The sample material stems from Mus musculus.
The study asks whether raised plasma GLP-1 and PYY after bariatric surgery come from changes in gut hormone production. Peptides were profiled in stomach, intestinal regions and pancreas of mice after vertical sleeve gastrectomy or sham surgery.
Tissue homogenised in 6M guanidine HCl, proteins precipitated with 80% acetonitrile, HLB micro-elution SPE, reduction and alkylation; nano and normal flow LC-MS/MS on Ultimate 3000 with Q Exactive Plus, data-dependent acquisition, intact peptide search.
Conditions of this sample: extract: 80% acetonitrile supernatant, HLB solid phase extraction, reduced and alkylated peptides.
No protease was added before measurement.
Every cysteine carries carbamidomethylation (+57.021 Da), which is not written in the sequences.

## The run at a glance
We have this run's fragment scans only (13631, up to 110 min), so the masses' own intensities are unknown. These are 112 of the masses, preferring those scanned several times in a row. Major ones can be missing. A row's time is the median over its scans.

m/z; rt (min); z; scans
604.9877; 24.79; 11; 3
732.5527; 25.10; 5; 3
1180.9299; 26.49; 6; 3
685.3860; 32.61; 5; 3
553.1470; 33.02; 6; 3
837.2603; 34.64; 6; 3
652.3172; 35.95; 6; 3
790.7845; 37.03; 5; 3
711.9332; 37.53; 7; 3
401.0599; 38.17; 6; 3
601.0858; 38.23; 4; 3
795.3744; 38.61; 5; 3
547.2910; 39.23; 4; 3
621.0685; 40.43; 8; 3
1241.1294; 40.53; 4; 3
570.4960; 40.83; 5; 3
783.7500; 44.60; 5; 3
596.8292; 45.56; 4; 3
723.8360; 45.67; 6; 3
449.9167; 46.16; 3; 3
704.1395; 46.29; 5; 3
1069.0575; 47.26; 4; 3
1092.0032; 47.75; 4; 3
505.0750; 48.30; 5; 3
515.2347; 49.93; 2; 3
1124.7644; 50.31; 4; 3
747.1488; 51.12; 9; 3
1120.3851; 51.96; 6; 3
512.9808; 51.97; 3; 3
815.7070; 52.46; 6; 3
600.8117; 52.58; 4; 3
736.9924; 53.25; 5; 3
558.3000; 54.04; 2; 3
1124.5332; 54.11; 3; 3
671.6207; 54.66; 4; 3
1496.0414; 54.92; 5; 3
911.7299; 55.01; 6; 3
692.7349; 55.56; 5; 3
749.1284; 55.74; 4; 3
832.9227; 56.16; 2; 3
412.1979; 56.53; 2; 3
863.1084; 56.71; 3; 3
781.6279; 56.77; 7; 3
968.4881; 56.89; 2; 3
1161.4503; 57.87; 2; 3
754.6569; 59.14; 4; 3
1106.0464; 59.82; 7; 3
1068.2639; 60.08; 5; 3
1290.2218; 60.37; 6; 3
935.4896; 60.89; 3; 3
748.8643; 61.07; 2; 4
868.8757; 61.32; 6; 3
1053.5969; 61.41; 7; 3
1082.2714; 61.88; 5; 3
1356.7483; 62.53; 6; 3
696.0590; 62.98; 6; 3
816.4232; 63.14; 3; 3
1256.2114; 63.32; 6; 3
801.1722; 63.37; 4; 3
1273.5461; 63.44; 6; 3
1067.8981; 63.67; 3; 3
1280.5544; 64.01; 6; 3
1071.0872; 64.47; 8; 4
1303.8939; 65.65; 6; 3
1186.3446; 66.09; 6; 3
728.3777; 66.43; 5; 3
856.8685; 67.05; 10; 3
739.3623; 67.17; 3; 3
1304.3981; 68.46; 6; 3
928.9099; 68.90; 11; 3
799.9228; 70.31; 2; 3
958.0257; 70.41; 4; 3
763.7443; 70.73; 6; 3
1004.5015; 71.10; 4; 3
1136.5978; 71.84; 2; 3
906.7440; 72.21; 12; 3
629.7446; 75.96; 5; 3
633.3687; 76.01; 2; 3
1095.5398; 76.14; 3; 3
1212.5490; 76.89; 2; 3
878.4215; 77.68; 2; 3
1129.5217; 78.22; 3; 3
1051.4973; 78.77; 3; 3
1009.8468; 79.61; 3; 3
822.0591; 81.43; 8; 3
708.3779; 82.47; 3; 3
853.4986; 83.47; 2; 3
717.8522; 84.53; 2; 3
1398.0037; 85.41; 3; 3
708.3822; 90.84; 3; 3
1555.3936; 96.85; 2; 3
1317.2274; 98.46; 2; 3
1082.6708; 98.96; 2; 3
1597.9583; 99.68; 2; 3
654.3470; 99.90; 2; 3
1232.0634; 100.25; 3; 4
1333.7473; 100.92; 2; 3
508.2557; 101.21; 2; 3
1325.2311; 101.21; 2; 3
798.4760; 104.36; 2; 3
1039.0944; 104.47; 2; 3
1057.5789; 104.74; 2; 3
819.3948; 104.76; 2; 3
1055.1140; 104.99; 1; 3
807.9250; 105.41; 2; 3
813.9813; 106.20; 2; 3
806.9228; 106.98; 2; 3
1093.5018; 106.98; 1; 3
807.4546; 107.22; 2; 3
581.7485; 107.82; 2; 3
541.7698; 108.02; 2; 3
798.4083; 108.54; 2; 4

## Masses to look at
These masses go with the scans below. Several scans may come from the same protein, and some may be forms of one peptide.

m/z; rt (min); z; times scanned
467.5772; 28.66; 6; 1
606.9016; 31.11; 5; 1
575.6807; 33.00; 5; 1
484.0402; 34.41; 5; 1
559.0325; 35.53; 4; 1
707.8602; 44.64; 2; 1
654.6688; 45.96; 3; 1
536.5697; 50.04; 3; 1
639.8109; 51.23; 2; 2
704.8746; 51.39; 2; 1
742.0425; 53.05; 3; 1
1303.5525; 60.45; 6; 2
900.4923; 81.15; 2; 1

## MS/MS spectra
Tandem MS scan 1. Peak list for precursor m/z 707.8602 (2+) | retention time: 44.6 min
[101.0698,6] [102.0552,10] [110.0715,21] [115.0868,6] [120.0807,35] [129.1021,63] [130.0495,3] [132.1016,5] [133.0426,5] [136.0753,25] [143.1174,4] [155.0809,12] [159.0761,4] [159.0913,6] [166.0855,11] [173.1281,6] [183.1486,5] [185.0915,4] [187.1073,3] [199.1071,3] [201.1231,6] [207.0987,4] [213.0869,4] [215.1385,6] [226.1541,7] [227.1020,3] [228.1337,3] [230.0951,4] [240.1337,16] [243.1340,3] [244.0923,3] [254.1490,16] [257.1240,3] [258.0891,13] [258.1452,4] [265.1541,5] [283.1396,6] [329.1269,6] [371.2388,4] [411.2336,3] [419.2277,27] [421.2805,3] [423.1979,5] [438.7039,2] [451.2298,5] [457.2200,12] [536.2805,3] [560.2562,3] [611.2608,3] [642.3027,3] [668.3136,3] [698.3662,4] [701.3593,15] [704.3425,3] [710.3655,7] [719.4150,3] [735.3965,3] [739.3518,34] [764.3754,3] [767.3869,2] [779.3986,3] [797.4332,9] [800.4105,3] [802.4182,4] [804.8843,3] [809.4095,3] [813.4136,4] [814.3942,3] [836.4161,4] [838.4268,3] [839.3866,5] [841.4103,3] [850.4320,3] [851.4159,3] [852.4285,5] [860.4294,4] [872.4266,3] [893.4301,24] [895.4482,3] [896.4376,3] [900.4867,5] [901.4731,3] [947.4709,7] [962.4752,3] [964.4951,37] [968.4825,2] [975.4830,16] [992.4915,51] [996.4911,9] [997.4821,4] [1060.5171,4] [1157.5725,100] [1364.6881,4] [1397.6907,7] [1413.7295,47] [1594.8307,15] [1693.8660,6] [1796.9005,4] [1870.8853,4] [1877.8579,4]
Shortlist:
1. GSIPCAKPNAPGVF (0.99)
Fragment assignments: 1157.5725: y11, 120.0807: F immonium, 419.2277: y4, 254.1490: internal PGV, 240.1337: b3-18, 701.3593: y7, 457.2200: internal PCAK, 166.0855: y1, 996.4911: b10, 329.1269: internal PCA, 283.1396: internal PNA, 265.1541: y2, 133.0426: C(cam) immonium, 900.4867: y9, 1060.5171: y10, 258.1452: b3, 536.2805: internal PNAPGV, 668.3136: internal PCAKPN, 411.2336: internal AKPN

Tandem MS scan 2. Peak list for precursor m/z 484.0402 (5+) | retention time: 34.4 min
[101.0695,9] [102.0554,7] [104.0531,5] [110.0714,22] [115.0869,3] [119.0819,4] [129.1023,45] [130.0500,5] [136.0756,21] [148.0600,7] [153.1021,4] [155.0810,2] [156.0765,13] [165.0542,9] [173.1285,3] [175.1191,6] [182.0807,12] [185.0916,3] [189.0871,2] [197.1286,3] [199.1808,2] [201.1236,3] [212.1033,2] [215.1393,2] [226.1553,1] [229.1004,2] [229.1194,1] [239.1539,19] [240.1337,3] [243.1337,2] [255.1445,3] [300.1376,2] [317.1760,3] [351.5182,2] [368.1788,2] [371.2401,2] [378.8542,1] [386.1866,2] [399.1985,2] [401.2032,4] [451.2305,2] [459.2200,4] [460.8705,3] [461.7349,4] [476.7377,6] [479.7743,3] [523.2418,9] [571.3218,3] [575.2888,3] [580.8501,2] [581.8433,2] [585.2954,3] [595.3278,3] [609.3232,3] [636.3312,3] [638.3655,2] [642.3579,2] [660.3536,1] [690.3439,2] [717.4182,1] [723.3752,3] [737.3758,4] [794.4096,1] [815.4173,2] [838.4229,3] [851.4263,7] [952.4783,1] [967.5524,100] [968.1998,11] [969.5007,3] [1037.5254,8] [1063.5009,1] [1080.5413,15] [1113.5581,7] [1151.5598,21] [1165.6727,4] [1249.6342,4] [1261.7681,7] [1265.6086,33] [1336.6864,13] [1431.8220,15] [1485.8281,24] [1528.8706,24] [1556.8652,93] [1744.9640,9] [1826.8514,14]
Shortlist:
1. TQNFRPAHQAPMAQTTIHMVH (0.99)
Fragment assignments: 1265.6086: y11, 110.0714: H immonium, 1151.5598: b10, 1080.5413: b9, 156.0765: y1, 101.0695: Q immonium, 523.2418: y4, 1037.5254: y9, 476.7377: b8^2, 104.0531: M immonium, 737.3758: y6, 255.1445: y2, 636.3312: y5, 838.4229: y7, 386.1866: y3, 690.3439: b12^2, 815.4173: b7, 399.1985: b7-18^2, 300.1376: internal APM, 212.1033: b2-18, 1063.5009: b9-17, 952.4783: b8

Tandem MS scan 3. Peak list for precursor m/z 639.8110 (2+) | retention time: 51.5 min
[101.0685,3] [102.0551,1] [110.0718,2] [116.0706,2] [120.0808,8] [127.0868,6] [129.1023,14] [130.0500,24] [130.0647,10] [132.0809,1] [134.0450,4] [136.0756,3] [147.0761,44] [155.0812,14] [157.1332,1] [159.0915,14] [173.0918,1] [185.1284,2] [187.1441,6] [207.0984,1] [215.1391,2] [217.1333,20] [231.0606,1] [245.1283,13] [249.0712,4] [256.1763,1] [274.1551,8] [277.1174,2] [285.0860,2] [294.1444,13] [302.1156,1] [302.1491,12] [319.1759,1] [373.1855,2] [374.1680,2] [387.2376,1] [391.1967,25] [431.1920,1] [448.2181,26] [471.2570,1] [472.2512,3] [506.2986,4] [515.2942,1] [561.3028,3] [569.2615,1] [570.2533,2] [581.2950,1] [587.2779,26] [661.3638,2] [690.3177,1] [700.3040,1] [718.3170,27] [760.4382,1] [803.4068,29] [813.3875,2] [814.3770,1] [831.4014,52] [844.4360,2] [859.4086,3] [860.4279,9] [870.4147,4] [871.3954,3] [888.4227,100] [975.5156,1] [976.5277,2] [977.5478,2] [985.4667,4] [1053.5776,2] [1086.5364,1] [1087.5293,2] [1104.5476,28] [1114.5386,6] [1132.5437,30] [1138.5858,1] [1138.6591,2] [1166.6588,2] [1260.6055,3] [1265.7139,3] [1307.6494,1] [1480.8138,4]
Shortlist:
1. RVSEDMLGPFQ (0.99)
Fragment assignments: 888.4227: b8, 831.4014: b7, 147.0761: y1, 1132.5437: b10, 803.4068: a7, 1104.5476: a10, 718.3170: b6, 448.2181: y4, 587.2779: b5, 391.1967: y3, 130.0500: y1-17, 217.1333: internal PF-28, 155.0812: internal GP, 294.1444: y2, 245.1283: internal PF, 302.1491: internal GPF, 860.4279: a8, 120.0808: F immonium, 1114.5386: b10-18, 127.0868: internal GP-28, 985.4667: b9, 870.4147: b8-18, 561.3028: y5, 472.2512: b4, 871.3954: b8-17, 373.1855: y3-18, 374.1680: y3-17, 277.1174: y2-17, 570.2533: b5-17, 813.3875: b7-18, 431.1920: y4-17, 700.3040: b6-18, 690.3177: a6, 569.2615: b5-18, 256.1763: b2, 102.0551: E immonium, 814.3770: b7-17

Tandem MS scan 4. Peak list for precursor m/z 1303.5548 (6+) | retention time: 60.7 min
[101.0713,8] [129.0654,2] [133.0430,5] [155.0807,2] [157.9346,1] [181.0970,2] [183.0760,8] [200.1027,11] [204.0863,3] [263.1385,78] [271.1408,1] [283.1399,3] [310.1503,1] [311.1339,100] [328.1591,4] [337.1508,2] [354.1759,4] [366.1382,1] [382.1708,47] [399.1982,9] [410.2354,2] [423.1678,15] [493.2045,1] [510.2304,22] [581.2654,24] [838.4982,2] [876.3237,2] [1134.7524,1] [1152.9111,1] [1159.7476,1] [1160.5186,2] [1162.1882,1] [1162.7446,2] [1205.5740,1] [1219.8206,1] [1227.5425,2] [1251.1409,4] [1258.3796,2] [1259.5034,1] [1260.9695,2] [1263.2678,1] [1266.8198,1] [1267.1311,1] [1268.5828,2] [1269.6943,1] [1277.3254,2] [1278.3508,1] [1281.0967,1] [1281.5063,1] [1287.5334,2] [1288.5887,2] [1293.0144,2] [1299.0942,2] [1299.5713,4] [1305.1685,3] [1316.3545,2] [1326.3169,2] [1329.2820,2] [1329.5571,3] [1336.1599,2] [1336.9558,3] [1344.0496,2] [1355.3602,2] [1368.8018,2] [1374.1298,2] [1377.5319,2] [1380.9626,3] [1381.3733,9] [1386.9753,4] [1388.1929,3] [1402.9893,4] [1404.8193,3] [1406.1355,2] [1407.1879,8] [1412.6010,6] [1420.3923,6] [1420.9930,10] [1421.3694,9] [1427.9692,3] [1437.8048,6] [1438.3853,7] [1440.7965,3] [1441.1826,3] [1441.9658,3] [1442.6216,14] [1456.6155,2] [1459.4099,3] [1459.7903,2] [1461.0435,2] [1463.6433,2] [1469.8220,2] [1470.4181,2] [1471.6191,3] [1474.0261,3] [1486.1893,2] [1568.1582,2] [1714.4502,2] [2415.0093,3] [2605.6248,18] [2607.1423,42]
Shortlist: no confident match

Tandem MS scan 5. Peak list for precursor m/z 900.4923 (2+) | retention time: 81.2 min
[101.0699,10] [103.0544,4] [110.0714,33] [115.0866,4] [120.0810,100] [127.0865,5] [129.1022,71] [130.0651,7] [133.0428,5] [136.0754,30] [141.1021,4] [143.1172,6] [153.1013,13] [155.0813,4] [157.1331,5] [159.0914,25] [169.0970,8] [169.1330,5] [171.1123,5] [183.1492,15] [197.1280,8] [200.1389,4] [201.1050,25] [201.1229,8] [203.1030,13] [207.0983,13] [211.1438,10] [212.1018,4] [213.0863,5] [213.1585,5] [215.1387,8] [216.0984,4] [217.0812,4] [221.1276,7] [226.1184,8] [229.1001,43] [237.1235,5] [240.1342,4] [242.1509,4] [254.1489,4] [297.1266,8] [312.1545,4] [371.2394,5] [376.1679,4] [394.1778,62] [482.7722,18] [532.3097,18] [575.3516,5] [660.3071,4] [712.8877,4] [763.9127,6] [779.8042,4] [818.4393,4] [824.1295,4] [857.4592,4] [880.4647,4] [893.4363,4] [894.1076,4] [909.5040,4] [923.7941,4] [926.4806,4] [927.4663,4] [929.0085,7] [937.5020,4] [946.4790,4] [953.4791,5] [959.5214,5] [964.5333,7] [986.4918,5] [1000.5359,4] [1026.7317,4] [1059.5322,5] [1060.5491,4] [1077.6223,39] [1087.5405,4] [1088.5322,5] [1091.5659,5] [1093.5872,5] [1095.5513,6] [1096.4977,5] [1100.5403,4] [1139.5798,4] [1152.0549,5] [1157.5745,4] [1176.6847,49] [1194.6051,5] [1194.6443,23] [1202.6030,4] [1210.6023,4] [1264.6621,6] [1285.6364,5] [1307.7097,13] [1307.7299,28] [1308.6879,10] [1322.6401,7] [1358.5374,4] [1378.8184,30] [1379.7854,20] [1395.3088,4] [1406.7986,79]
Shortlist:
1. LPIGRGPLCLVMVPMF (0.90)
Fragment assignments: 120.0810: F immonium, 1406.7986: b13, 394.1778: y3, 1176.6847: b11, 1077.6223: b10, 1307.7299: b12, 482.7722: b9^2, 183.1492: a2, 211.1438: b2, 297.1266: y2, 964.5333: b9, 133.0428: C(cam) immonium, 376.1679: y3-18

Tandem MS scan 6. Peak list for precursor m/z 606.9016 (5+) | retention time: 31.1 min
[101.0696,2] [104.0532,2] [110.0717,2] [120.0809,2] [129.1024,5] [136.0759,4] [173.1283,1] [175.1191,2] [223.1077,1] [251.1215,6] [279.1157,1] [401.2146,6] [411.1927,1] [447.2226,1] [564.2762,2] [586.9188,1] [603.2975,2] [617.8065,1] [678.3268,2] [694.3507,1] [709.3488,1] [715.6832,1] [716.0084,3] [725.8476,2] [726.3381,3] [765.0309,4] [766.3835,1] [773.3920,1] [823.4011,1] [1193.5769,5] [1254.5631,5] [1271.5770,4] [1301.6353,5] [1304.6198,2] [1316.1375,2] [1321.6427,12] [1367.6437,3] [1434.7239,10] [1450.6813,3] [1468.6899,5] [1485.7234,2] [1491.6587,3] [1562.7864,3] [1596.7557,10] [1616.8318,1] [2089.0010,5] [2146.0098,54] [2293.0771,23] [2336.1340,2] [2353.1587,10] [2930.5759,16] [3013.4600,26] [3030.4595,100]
Shortlist:
1. SGERLCHREEITQLQCRAKNYPER (0.90)
Fragment assignments: 3030.4595: parent, 1321.6427: y10, 2353.1587: b19, 1596.7557: b13, 1434.7239: y11, 401.2146: y3, 1468.6899: b12, 1254.5631: b10, 1193.5769: y9, 136.0759: Y immonium, 1367.6437: b11, 1562.7864: y12, 726.3381: b12-17^2, 1450.6813: b12-18, 564.2762: y4, 2336.1340: b19-17, 110.0717: H immonium, 725.8476: b12-18^2, 678.3268: y5, 1304.6198: y10-17, 603.2975: parent-18^5, 101.0696: Q immonium, 175.1191: y1, 709.3488: y11-17^2

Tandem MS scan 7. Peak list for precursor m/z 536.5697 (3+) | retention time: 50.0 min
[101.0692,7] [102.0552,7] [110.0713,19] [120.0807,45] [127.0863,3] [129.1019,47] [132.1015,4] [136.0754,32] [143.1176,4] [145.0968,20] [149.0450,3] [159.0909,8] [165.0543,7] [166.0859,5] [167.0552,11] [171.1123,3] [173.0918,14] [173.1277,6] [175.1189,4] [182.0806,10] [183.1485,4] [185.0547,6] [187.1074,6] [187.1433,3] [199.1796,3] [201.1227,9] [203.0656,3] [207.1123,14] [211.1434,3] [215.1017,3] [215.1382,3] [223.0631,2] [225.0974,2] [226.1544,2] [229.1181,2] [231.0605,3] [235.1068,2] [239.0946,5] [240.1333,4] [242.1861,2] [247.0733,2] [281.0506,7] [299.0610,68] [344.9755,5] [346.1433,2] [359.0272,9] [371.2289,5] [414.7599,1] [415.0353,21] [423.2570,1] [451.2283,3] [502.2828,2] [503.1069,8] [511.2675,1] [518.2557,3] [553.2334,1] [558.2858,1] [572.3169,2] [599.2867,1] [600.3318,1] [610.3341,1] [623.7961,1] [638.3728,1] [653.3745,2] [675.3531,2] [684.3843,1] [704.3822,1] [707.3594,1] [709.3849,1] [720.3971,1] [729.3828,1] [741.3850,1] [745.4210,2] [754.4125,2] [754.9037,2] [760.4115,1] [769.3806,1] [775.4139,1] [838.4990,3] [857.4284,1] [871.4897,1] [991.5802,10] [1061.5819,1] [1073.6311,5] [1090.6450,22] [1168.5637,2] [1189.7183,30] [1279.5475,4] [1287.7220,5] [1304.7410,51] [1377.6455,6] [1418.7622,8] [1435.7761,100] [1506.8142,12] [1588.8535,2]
Shortlist:
1. DDMEKIWHHSFY (0.90)
Fragment assignments: 120.0807: F immonium, 136.0754: Y immonium, 110.0713: H immonium, 182.0806: y1, 159.0909: W immonium, 102.0552: E immonium, 1377.6455: y10, 1279.5475: b10, 231.0605: b2, 203.0656: a2, 623.7961: y9^2, 553.2334: y4

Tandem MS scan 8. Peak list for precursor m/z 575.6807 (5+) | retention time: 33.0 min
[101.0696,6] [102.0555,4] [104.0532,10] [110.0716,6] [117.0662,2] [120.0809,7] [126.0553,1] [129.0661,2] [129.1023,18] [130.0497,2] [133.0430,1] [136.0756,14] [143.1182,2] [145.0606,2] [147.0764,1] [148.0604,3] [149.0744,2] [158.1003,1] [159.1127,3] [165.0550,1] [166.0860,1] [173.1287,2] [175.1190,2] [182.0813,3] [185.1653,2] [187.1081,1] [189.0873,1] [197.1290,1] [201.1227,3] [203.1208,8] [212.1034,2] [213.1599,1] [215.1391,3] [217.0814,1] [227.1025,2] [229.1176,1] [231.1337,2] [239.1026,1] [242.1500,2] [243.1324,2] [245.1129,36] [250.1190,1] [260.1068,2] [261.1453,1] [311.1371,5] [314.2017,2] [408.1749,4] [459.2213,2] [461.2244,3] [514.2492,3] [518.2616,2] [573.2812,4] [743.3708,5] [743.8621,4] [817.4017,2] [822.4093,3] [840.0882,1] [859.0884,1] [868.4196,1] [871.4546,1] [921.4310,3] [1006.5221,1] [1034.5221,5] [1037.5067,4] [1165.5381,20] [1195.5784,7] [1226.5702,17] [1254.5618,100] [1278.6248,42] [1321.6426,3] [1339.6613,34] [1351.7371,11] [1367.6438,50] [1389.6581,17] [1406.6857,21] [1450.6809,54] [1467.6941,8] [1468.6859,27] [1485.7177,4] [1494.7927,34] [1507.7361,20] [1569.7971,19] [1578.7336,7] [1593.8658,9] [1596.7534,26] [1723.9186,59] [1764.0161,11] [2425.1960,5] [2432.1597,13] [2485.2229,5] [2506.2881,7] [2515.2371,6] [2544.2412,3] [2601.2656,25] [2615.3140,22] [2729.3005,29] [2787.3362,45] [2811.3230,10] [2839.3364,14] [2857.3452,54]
Relative to scan 6, the neutral mass is about 156.10 Da lighter. Recurring here: that scan's b10, b11, b12 and b13. Moved by the same mass: that scan's y3 to 245.1129 (y2 here), y4 to 408.1749 (y3 here), y10 to 1165.5381 (y9 here), y11 to 1278.6248 (y10 here), y12 to 1406.6857 (y11 here).
Shortlist:
1. SGERLCHREEITQLQCRAKNYPE (0.99)
Fragment assignments: 1254.5618: b10, 1450.6809: b12-18, 1367.6438: b11, 2787.3362: y22, 1278.6248: y10, 245.1129: y2, 1468.6859: b12, 1596.7534: b13, 2601.2656: y20, 1406.6857: y11, 1507.7361: y12, 1165.5381: y9, 1389.6581: y11-17, 1226.5702: a10, 136.0756: Y immonium, 1578.7336: b13-18, 101.0696: Q immonium, 110.0716: H immonium, 408.1749: y3, 102.0555: E immonium, 215.1391: internal IT, 148.0604: y1, 243.1324: internal EI, 130.0497: y1-18, 227.1025: y2-18, 117.0662: a2, 242.1500: internal QL, 145.0606: b2, 133.0430: C(cam) immonium, 197.1290: internal IT-18

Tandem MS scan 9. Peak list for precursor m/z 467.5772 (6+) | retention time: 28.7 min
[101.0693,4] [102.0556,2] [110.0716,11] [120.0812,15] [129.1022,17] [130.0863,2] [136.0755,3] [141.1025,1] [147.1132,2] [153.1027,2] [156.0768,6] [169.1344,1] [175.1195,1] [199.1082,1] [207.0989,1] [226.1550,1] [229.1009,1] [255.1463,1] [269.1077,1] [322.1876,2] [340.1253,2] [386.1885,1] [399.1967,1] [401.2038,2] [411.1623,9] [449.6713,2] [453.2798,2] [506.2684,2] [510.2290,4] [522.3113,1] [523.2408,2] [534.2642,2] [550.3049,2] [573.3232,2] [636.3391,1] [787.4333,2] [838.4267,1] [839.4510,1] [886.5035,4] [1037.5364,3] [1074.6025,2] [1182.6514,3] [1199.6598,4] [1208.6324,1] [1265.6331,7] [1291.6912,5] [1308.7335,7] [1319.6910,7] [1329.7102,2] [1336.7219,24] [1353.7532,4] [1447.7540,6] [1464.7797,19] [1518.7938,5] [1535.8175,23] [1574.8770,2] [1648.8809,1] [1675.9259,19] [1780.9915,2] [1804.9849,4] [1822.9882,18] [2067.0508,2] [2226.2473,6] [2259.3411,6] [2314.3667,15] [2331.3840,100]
Compared with scan 2, this peptide measures about 384.25 Da heavier. Recurring here: scan 2's y1, y2, y3, y4, y5, y7, y9 and y11. Moved by the same mass: that scan's b7 to 1199.6598 (b10 here), b8 to 1336.7219 (b11 here), b9 to 1464.7797 (b12 here), b10 to 1535.8175 (b13 here).
Shortlist:
1. KQKTQNFRPAHQAPMAQTTIHMVH (0.90)
Fragment assignments: 1336.7219: b11, 1535.8175: b13, 1464.7797: b12, 120.0812: F immonium, 110.0716: H immonium, 1319.6910: b11-17, 1308.7335: a11, 1265.6331: y11, 156.0768: y1, 1447.7540: b12-17, 1518.7938: b13-17, 1199.6598: b10, 1037.5364: y9, 1182.6514: b10-17, 523.2408: y4, 838.4267: y7, 255.1463: y2, 636.3391: y5, 386.1885: y3

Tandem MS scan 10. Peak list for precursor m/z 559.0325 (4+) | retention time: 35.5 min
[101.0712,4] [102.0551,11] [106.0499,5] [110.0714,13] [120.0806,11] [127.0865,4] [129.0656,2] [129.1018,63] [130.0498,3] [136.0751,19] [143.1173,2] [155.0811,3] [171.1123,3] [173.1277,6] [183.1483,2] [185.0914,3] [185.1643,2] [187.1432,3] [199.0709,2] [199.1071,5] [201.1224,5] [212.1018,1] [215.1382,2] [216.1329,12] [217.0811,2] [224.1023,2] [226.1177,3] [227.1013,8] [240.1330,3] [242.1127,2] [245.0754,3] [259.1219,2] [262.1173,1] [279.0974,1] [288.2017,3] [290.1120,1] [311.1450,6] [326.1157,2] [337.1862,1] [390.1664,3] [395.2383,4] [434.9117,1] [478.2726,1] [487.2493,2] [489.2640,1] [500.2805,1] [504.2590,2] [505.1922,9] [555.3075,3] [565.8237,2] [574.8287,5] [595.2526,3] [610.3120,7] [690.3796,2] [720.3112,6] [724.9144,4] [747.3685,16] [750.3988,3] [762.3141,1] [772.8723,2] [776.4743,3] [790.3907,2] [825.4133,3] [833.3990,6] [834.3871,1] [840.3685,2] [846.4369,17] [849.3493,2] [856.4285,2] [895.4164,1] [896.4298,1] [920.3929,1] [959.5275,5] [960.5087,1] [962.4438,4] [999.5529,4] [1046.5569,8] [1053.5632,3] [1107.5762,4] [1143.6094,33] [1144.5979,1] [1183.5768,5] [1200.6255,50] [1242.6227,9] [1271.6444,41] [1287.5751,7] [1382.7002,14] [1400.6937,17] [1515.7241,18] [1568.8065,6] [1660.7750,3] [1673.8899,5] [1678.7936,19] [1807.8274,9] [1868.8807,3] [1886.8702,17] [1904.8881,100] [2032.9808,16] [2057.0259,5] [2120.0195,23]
Shortlist:
1. ISKPEYDEAGPSIVHRKCF (0.99)
Fragment assignments: 1904.8881: y16, 1200.6255: y10, 1143.6094: y9, 2120.0195: y18, 1678.7936: y14, 136.0751: Y immonium, 1515.7241: y13, 1886.8702: y16-18, 846.4369: y6, 1400.6937: y12, 747.3685: y5, 2032.9808: y17, 1382.7002: y12-18, 110.0714: H immonium, 216.1329: internal SK, 120.0806: F immonium, 102.0551: E immonium, 505.1922: internal PEYD, 1807.8274: y15, 1046.5569: y8, 227.1013: internal PE, 610.3120: y4, 173.1277: a2, 833.3990: b7, 201.1224: b2, 199.1071: internal PE-28, 959.5275: y7, 101.0712: internal AG-28, 962.4438: b8, 127.0865: internal GP-28, 155.0811: internal GP, 226.1177: internal AGP, 555.3075: b5, 390.1664: internal PEY, 1660.7750: y14-18, 185.0914: internal PS, 245.0754: internal DE, 217.0811: internal DE-28, 326.1157: y2, 129.0656: internal AG, 242.1127: internal GPS, 224.1023: internal GPS-18, 895.4164: y15-18^2, 279.0974: internal YD

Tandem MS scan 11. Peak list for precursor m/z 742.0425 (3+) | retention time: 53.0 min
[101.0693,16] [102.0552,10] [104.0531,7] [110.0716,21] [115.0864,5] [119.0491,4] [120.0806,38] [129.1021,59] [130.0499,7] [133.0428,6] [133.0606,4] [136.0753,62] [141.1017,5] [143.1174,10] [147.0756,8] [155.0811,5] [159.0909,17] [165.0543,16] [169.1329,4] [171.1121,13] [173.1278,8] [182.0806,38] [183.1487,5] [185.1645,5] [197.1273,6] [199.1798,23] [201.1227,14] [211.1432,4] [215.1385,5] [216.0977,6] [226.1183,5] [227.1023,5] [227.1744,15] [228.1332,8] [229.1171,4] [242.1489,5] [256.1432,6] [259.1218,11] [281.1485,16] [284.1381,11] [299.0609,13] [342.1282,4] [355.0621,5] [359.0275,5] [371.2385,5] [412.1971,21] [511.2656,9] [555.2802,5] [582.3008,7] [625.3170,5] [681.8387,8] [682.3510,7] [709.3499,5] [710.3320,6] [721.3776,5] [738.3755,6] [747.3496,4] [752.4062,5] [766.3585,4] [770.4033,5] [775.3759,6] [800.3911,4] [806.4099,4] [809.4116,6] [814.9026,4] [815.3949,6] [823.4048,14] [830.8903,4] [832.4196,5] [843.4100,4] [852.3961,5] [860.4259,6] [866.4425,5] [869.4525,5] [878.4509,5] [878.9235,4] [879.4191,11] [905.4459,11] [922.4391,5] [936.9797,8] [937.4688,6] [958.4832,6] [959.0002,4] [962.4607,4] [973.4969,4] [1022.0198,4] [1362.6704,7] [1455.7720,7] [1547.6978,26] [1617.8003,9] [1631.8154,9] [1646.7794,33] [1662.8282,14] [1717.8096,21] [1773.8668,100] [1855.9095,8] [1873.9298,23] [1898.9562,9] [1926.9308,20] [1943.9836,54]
Shortlist:
1. ILGGFKCEKNSQPWQVAVY (0.90)
Fragment assignments: 1773.8668: b15, 136.0753: Y immonium, 1943.9836: b17, 120.0806: F immonium, 182.0806: y1, 199.1798: a2, 412.1971: internal QPW, 1926.9308: b17-17, 159.0909: W immonium, 281.1485: y2, 101.0693: Q immonium, 227.1744: b2, 823.4048: b14^2, 171.1121: internal LG, 284.1381: internal PW, 905.4459: b8, 143.1174: internal LG-28, 102.0552: E immonium, 511.2656: internal PWQV, 681.8387: b12^2, 228.1332: internal QV, 936.9797: b16^2, 1855.9095: b16-17, 582.3008: internal PWQVA, 1362.6704: b12, 216.0977: internal SQ, 133.0428: C(cam) immonium, 256.1432: internal PW-28, 860.4259: y14-17^2, 878.4509: b15-18^2, 226.1183: internal QP, 721.3776: b13-18^2, 814.9026: b14-17^2, 962.4607: y16-17^2, 1022.0198: b18^2, 878.9235: b15-17^2

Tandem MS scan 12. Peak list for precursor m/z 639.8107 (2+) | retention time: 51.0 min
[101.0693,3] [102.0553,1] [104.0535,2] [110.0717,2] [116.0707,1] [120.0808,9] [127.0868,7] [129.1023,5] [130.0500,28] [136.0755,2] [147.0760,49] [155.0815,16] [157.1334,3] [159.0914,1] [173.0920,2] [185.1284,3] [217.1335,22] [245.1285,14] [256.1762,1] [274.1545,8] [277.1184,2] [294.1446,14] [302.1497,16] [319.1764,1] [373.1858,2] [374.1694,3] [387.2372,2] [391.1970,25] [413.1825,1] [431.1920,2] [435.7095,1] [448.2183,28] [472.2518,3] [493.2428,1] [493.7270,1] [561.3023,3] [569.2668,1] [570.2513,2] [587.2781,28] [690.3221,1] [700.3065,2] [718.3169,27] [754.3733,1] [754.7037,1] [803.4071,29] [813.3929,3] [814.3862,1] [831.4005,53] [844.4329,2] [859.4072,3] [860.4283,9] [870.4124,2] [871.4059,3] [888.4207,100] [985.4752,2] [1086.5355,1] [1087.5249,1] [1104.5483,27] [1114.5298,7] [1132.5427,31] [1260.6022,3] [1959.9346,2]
Same precursor as scan 3. Shared peaks include scan 3's b8, b9, b10, y1, y2, y3, y4 and y5.
Shortlist:
1. RVSEDMLGPFQ (0.99)
Fragment assignments: 888.4207: b8, 831.4005: b7, 147.0760: y1, 1132.5427: b10, 803.4071: a7, 130.0500: y1-17, 448.2183: y4, 587.2781: b5, 718.3169: b6, 1104.5483: a10, 391.1970: y3, 217.1335: internal PF-28, 302.1497: internal GPF, 155.0815: internal GP, 294.1446: y2, 245.1285: internal PF, 120.0808: F immonium, 860.4283: a8, 1114.5298: b10-18, 127.0868: internal GP-28, 561.3023: y5, 472.2518: b4, 101.0693: Q immonium, 374.1694: y3-17, 813.3929: b7-18, 373.1858: y3-18, 277.1184: y2-17, 870.4124: b8-18, 985.4752: b9, 570.2513: b5-17, 431.1920: y4-17, 700.3065: b6-18, 104.0535: M immonium, 690.3221: a6, 256.1762: b2, 435.7095: b8-18^2, 493.2428: b9^2, 102.0553: E immonium, 569.2668: b5-18

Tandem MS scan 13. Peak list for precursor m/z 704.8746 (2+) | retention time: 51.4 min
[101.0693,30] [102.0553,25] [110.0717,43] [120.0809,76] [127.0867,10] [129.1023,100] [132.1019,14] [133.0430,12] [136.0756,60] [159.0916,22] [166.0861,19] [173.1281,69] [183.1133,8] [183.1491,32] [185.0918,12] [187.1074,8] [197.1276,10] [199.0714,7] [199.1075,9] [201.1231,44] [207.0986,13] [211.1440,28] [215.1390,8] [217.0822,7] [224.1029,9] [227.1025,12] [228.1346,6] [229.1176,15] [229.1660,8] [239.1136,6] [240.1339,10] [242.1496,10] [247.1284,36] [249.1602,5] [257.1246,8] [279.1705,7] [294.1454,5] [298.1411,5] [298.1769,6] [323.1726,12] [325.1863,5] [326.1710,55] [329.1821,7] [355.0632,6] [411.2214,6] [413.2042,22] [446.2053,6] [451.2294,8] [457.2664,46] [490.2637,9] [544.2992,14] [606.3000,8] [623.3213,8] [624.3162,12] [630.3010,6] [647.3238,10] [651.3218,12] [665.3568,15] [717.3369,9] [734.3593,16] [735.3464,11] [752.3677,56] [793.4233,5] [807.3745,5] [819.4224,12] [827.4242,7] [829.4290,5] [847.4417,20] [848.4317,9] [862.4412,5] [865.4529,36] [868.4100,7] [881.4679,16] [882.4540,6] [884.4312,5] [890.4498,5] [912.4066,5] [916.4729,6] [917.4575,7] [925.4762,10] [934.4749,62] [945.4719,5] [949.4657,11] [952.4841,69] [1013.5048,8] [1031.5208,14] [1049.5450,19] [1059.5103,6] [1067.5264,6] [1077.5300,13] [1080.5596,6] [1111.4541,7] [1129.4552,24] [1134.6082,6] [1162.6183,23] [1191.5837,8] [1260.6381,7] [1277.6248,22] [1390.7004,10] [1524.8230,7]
Shortlist:
1. SIQGQHTISPLDL (0.99)
Fragment assignments: 952.4841: b9, 173.1281: a2, 934.4749: b9-18, 752.3677: b7, 326.1710: internal PLD, 457.2664: y4, 201.1231: b2, 110.0717: H immonium, 247.1284: y2, 865.4529: b8, 183.1491: internal PL-28, 101.0693: Q immonium, 211.1440: internal PL, 1162.6183: b11, 413.2042: internal SPLD, 847.4417: b8-18, 1049.5450: b10, 734.3593: b7-18, 229.1176: y2-18, 132.1019: y1, 544.2992: y5, 1031.5208: b10-18, 185.0918: internal SP, 651.3218: b6, 735.3464: b7-17, 197.1276: internal TI-18, 242.1496: internal IQ, 848.4317: b8-17, 183.1133: b2-18, 215.1390: internal TI, 623.3213: a6, 329.1821: b3, 1080.5596: y10, 239.1136: internal HT, 298.1769: internal ISP

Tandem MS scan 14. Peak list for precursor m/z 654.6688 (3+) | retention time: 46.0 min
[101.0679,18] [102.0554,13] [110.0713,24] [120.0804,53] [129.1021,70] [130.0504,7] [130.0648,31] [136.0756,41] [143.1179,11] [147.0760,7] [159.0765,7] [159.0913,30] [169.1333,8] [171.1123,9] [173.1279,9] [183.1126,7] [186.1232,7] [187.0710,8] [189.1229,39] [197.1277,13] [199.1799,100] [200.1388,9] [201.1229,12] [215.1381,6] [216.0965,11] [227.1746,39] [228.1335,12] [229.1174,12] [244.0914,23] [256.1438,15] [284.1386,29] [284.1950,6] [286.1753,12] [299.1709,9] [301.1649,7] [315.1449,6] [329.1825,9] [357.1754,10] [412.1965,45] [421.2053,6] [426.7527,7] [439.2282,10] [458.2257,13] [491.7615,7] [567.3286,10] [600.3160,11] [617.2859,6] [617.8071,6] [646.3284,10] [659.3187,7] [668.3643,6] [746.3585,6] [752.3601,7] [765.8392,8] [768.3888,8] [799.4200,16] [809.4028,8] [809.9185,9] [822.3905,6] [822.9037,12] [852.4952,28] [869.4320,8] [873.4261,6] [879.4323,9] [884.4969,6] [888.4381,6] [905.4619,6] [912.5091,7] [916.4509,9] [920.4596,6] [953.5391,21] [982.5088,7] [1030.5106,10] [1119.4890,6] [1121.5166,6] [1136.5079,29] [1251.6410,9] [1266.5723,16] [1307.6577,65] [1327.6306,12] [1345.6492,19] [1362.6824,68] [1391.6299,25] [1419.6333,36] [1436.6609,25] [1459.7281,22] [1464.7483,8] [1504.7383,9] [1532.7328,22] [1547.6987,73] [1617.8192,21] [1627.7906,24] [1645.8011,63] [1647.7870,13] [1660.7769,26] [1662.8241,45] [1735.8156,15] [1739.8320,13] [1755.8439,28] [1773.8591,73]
Against scan 11, this peptide measures about 262.12 Da lighter. Recurring here: scan 11's b2, b8, b12 and b15.
Shortlist:
1. ILGGFKCEKNSQPWQVA (0.99)
Fragment assignments: 199.1799: a2, 1773.8591: b15, 1362.6824: b12, 1645.8011: b14, 120.0804: F immonium, 412.1965: internal QPW, 189.1229: y2, 227.1746: b2, 159.0913: W immonium, 1755.8439: b15-18, 1660.7769: y14-18, 1627.7906: b14-18, 1459.7281: b13, 1617.8192: a14, 1345.6492: b12-17, 1735.8156: y15, 102.0554: E immonium, 228.1335: internal LGG, 600.3160: y5, 916.4509: y16-17^2, 299.1709: y3-18, 171.1123: y2-18, 888.4381: b8-17, 905.4619: b8, 617.8071: b11^2, 284.1950: b3

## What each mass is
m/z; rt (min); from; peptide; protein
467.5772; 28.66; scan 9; KQKTQNFRPAHQAPMAQTTIHMVH; Lgals9
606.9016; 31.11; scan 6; SGERLCHREEITQLQCRAKNYPER; Muc5ac
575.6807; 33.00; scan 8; SGERLCHREEITQLQCRAKNYPE; Muc5ac
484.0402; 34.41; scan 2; TQNFRPAHQAPMAQTTIHMVH; Lgals9
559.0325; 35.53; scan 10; ISKPEYDEAGPSIVHRKCF; Actg2
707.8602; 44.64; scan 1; GSIPCAKPNAPGVF; Klk1b27
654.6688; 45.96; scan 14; ILGGFKCEKNSQPWQVA; Klk1b22
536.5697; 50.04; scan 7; DDMEKIWHHSFY; Actg2 (or a close relative)
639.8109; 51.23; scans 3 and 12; RVSEDMLGPFQ; Muc5ac
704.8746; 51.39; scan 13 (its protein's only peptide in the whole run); SIQGQHTISPLDL; Pcbp1 (rests on one peptide)
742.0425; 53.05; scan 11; ILGGFKCEKNSQPWQVAVY; Klk1b22
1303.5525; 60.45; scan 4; not assigned; -
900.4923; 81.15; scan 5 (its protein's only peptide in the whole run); LPIGRGPLCLVMVPMF; Lacrein (Q66VB7) (rests on one peptide)

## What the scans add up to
- Scans 2 and 9: 2 peptides of Galectin-9 (Lgals9, O08573). These scans cover residues 176-199 of its 353 residues.
- Scans 3, 6, 8 and 12: 3 peptides of Mucin-2 (Muc5ac, E9QAQ8). These scans cover residues 1794-1817 and 3445-3455 of its 3455 residues.
- Scans 7 and 10: 2 peptides of Actin, gamma-enteric smooth muscle (Actg2, P63268). These scans cover residues 81-92 and 358-376 of its 376 residues. 1 of the peptides could also come from a close relative.
- Scans 11 and 14: 2 peptides of Kallikrein 1-related peptidase b22 (Klk1b22, P15948). These scans cover residues 25-43 of its 259 residues.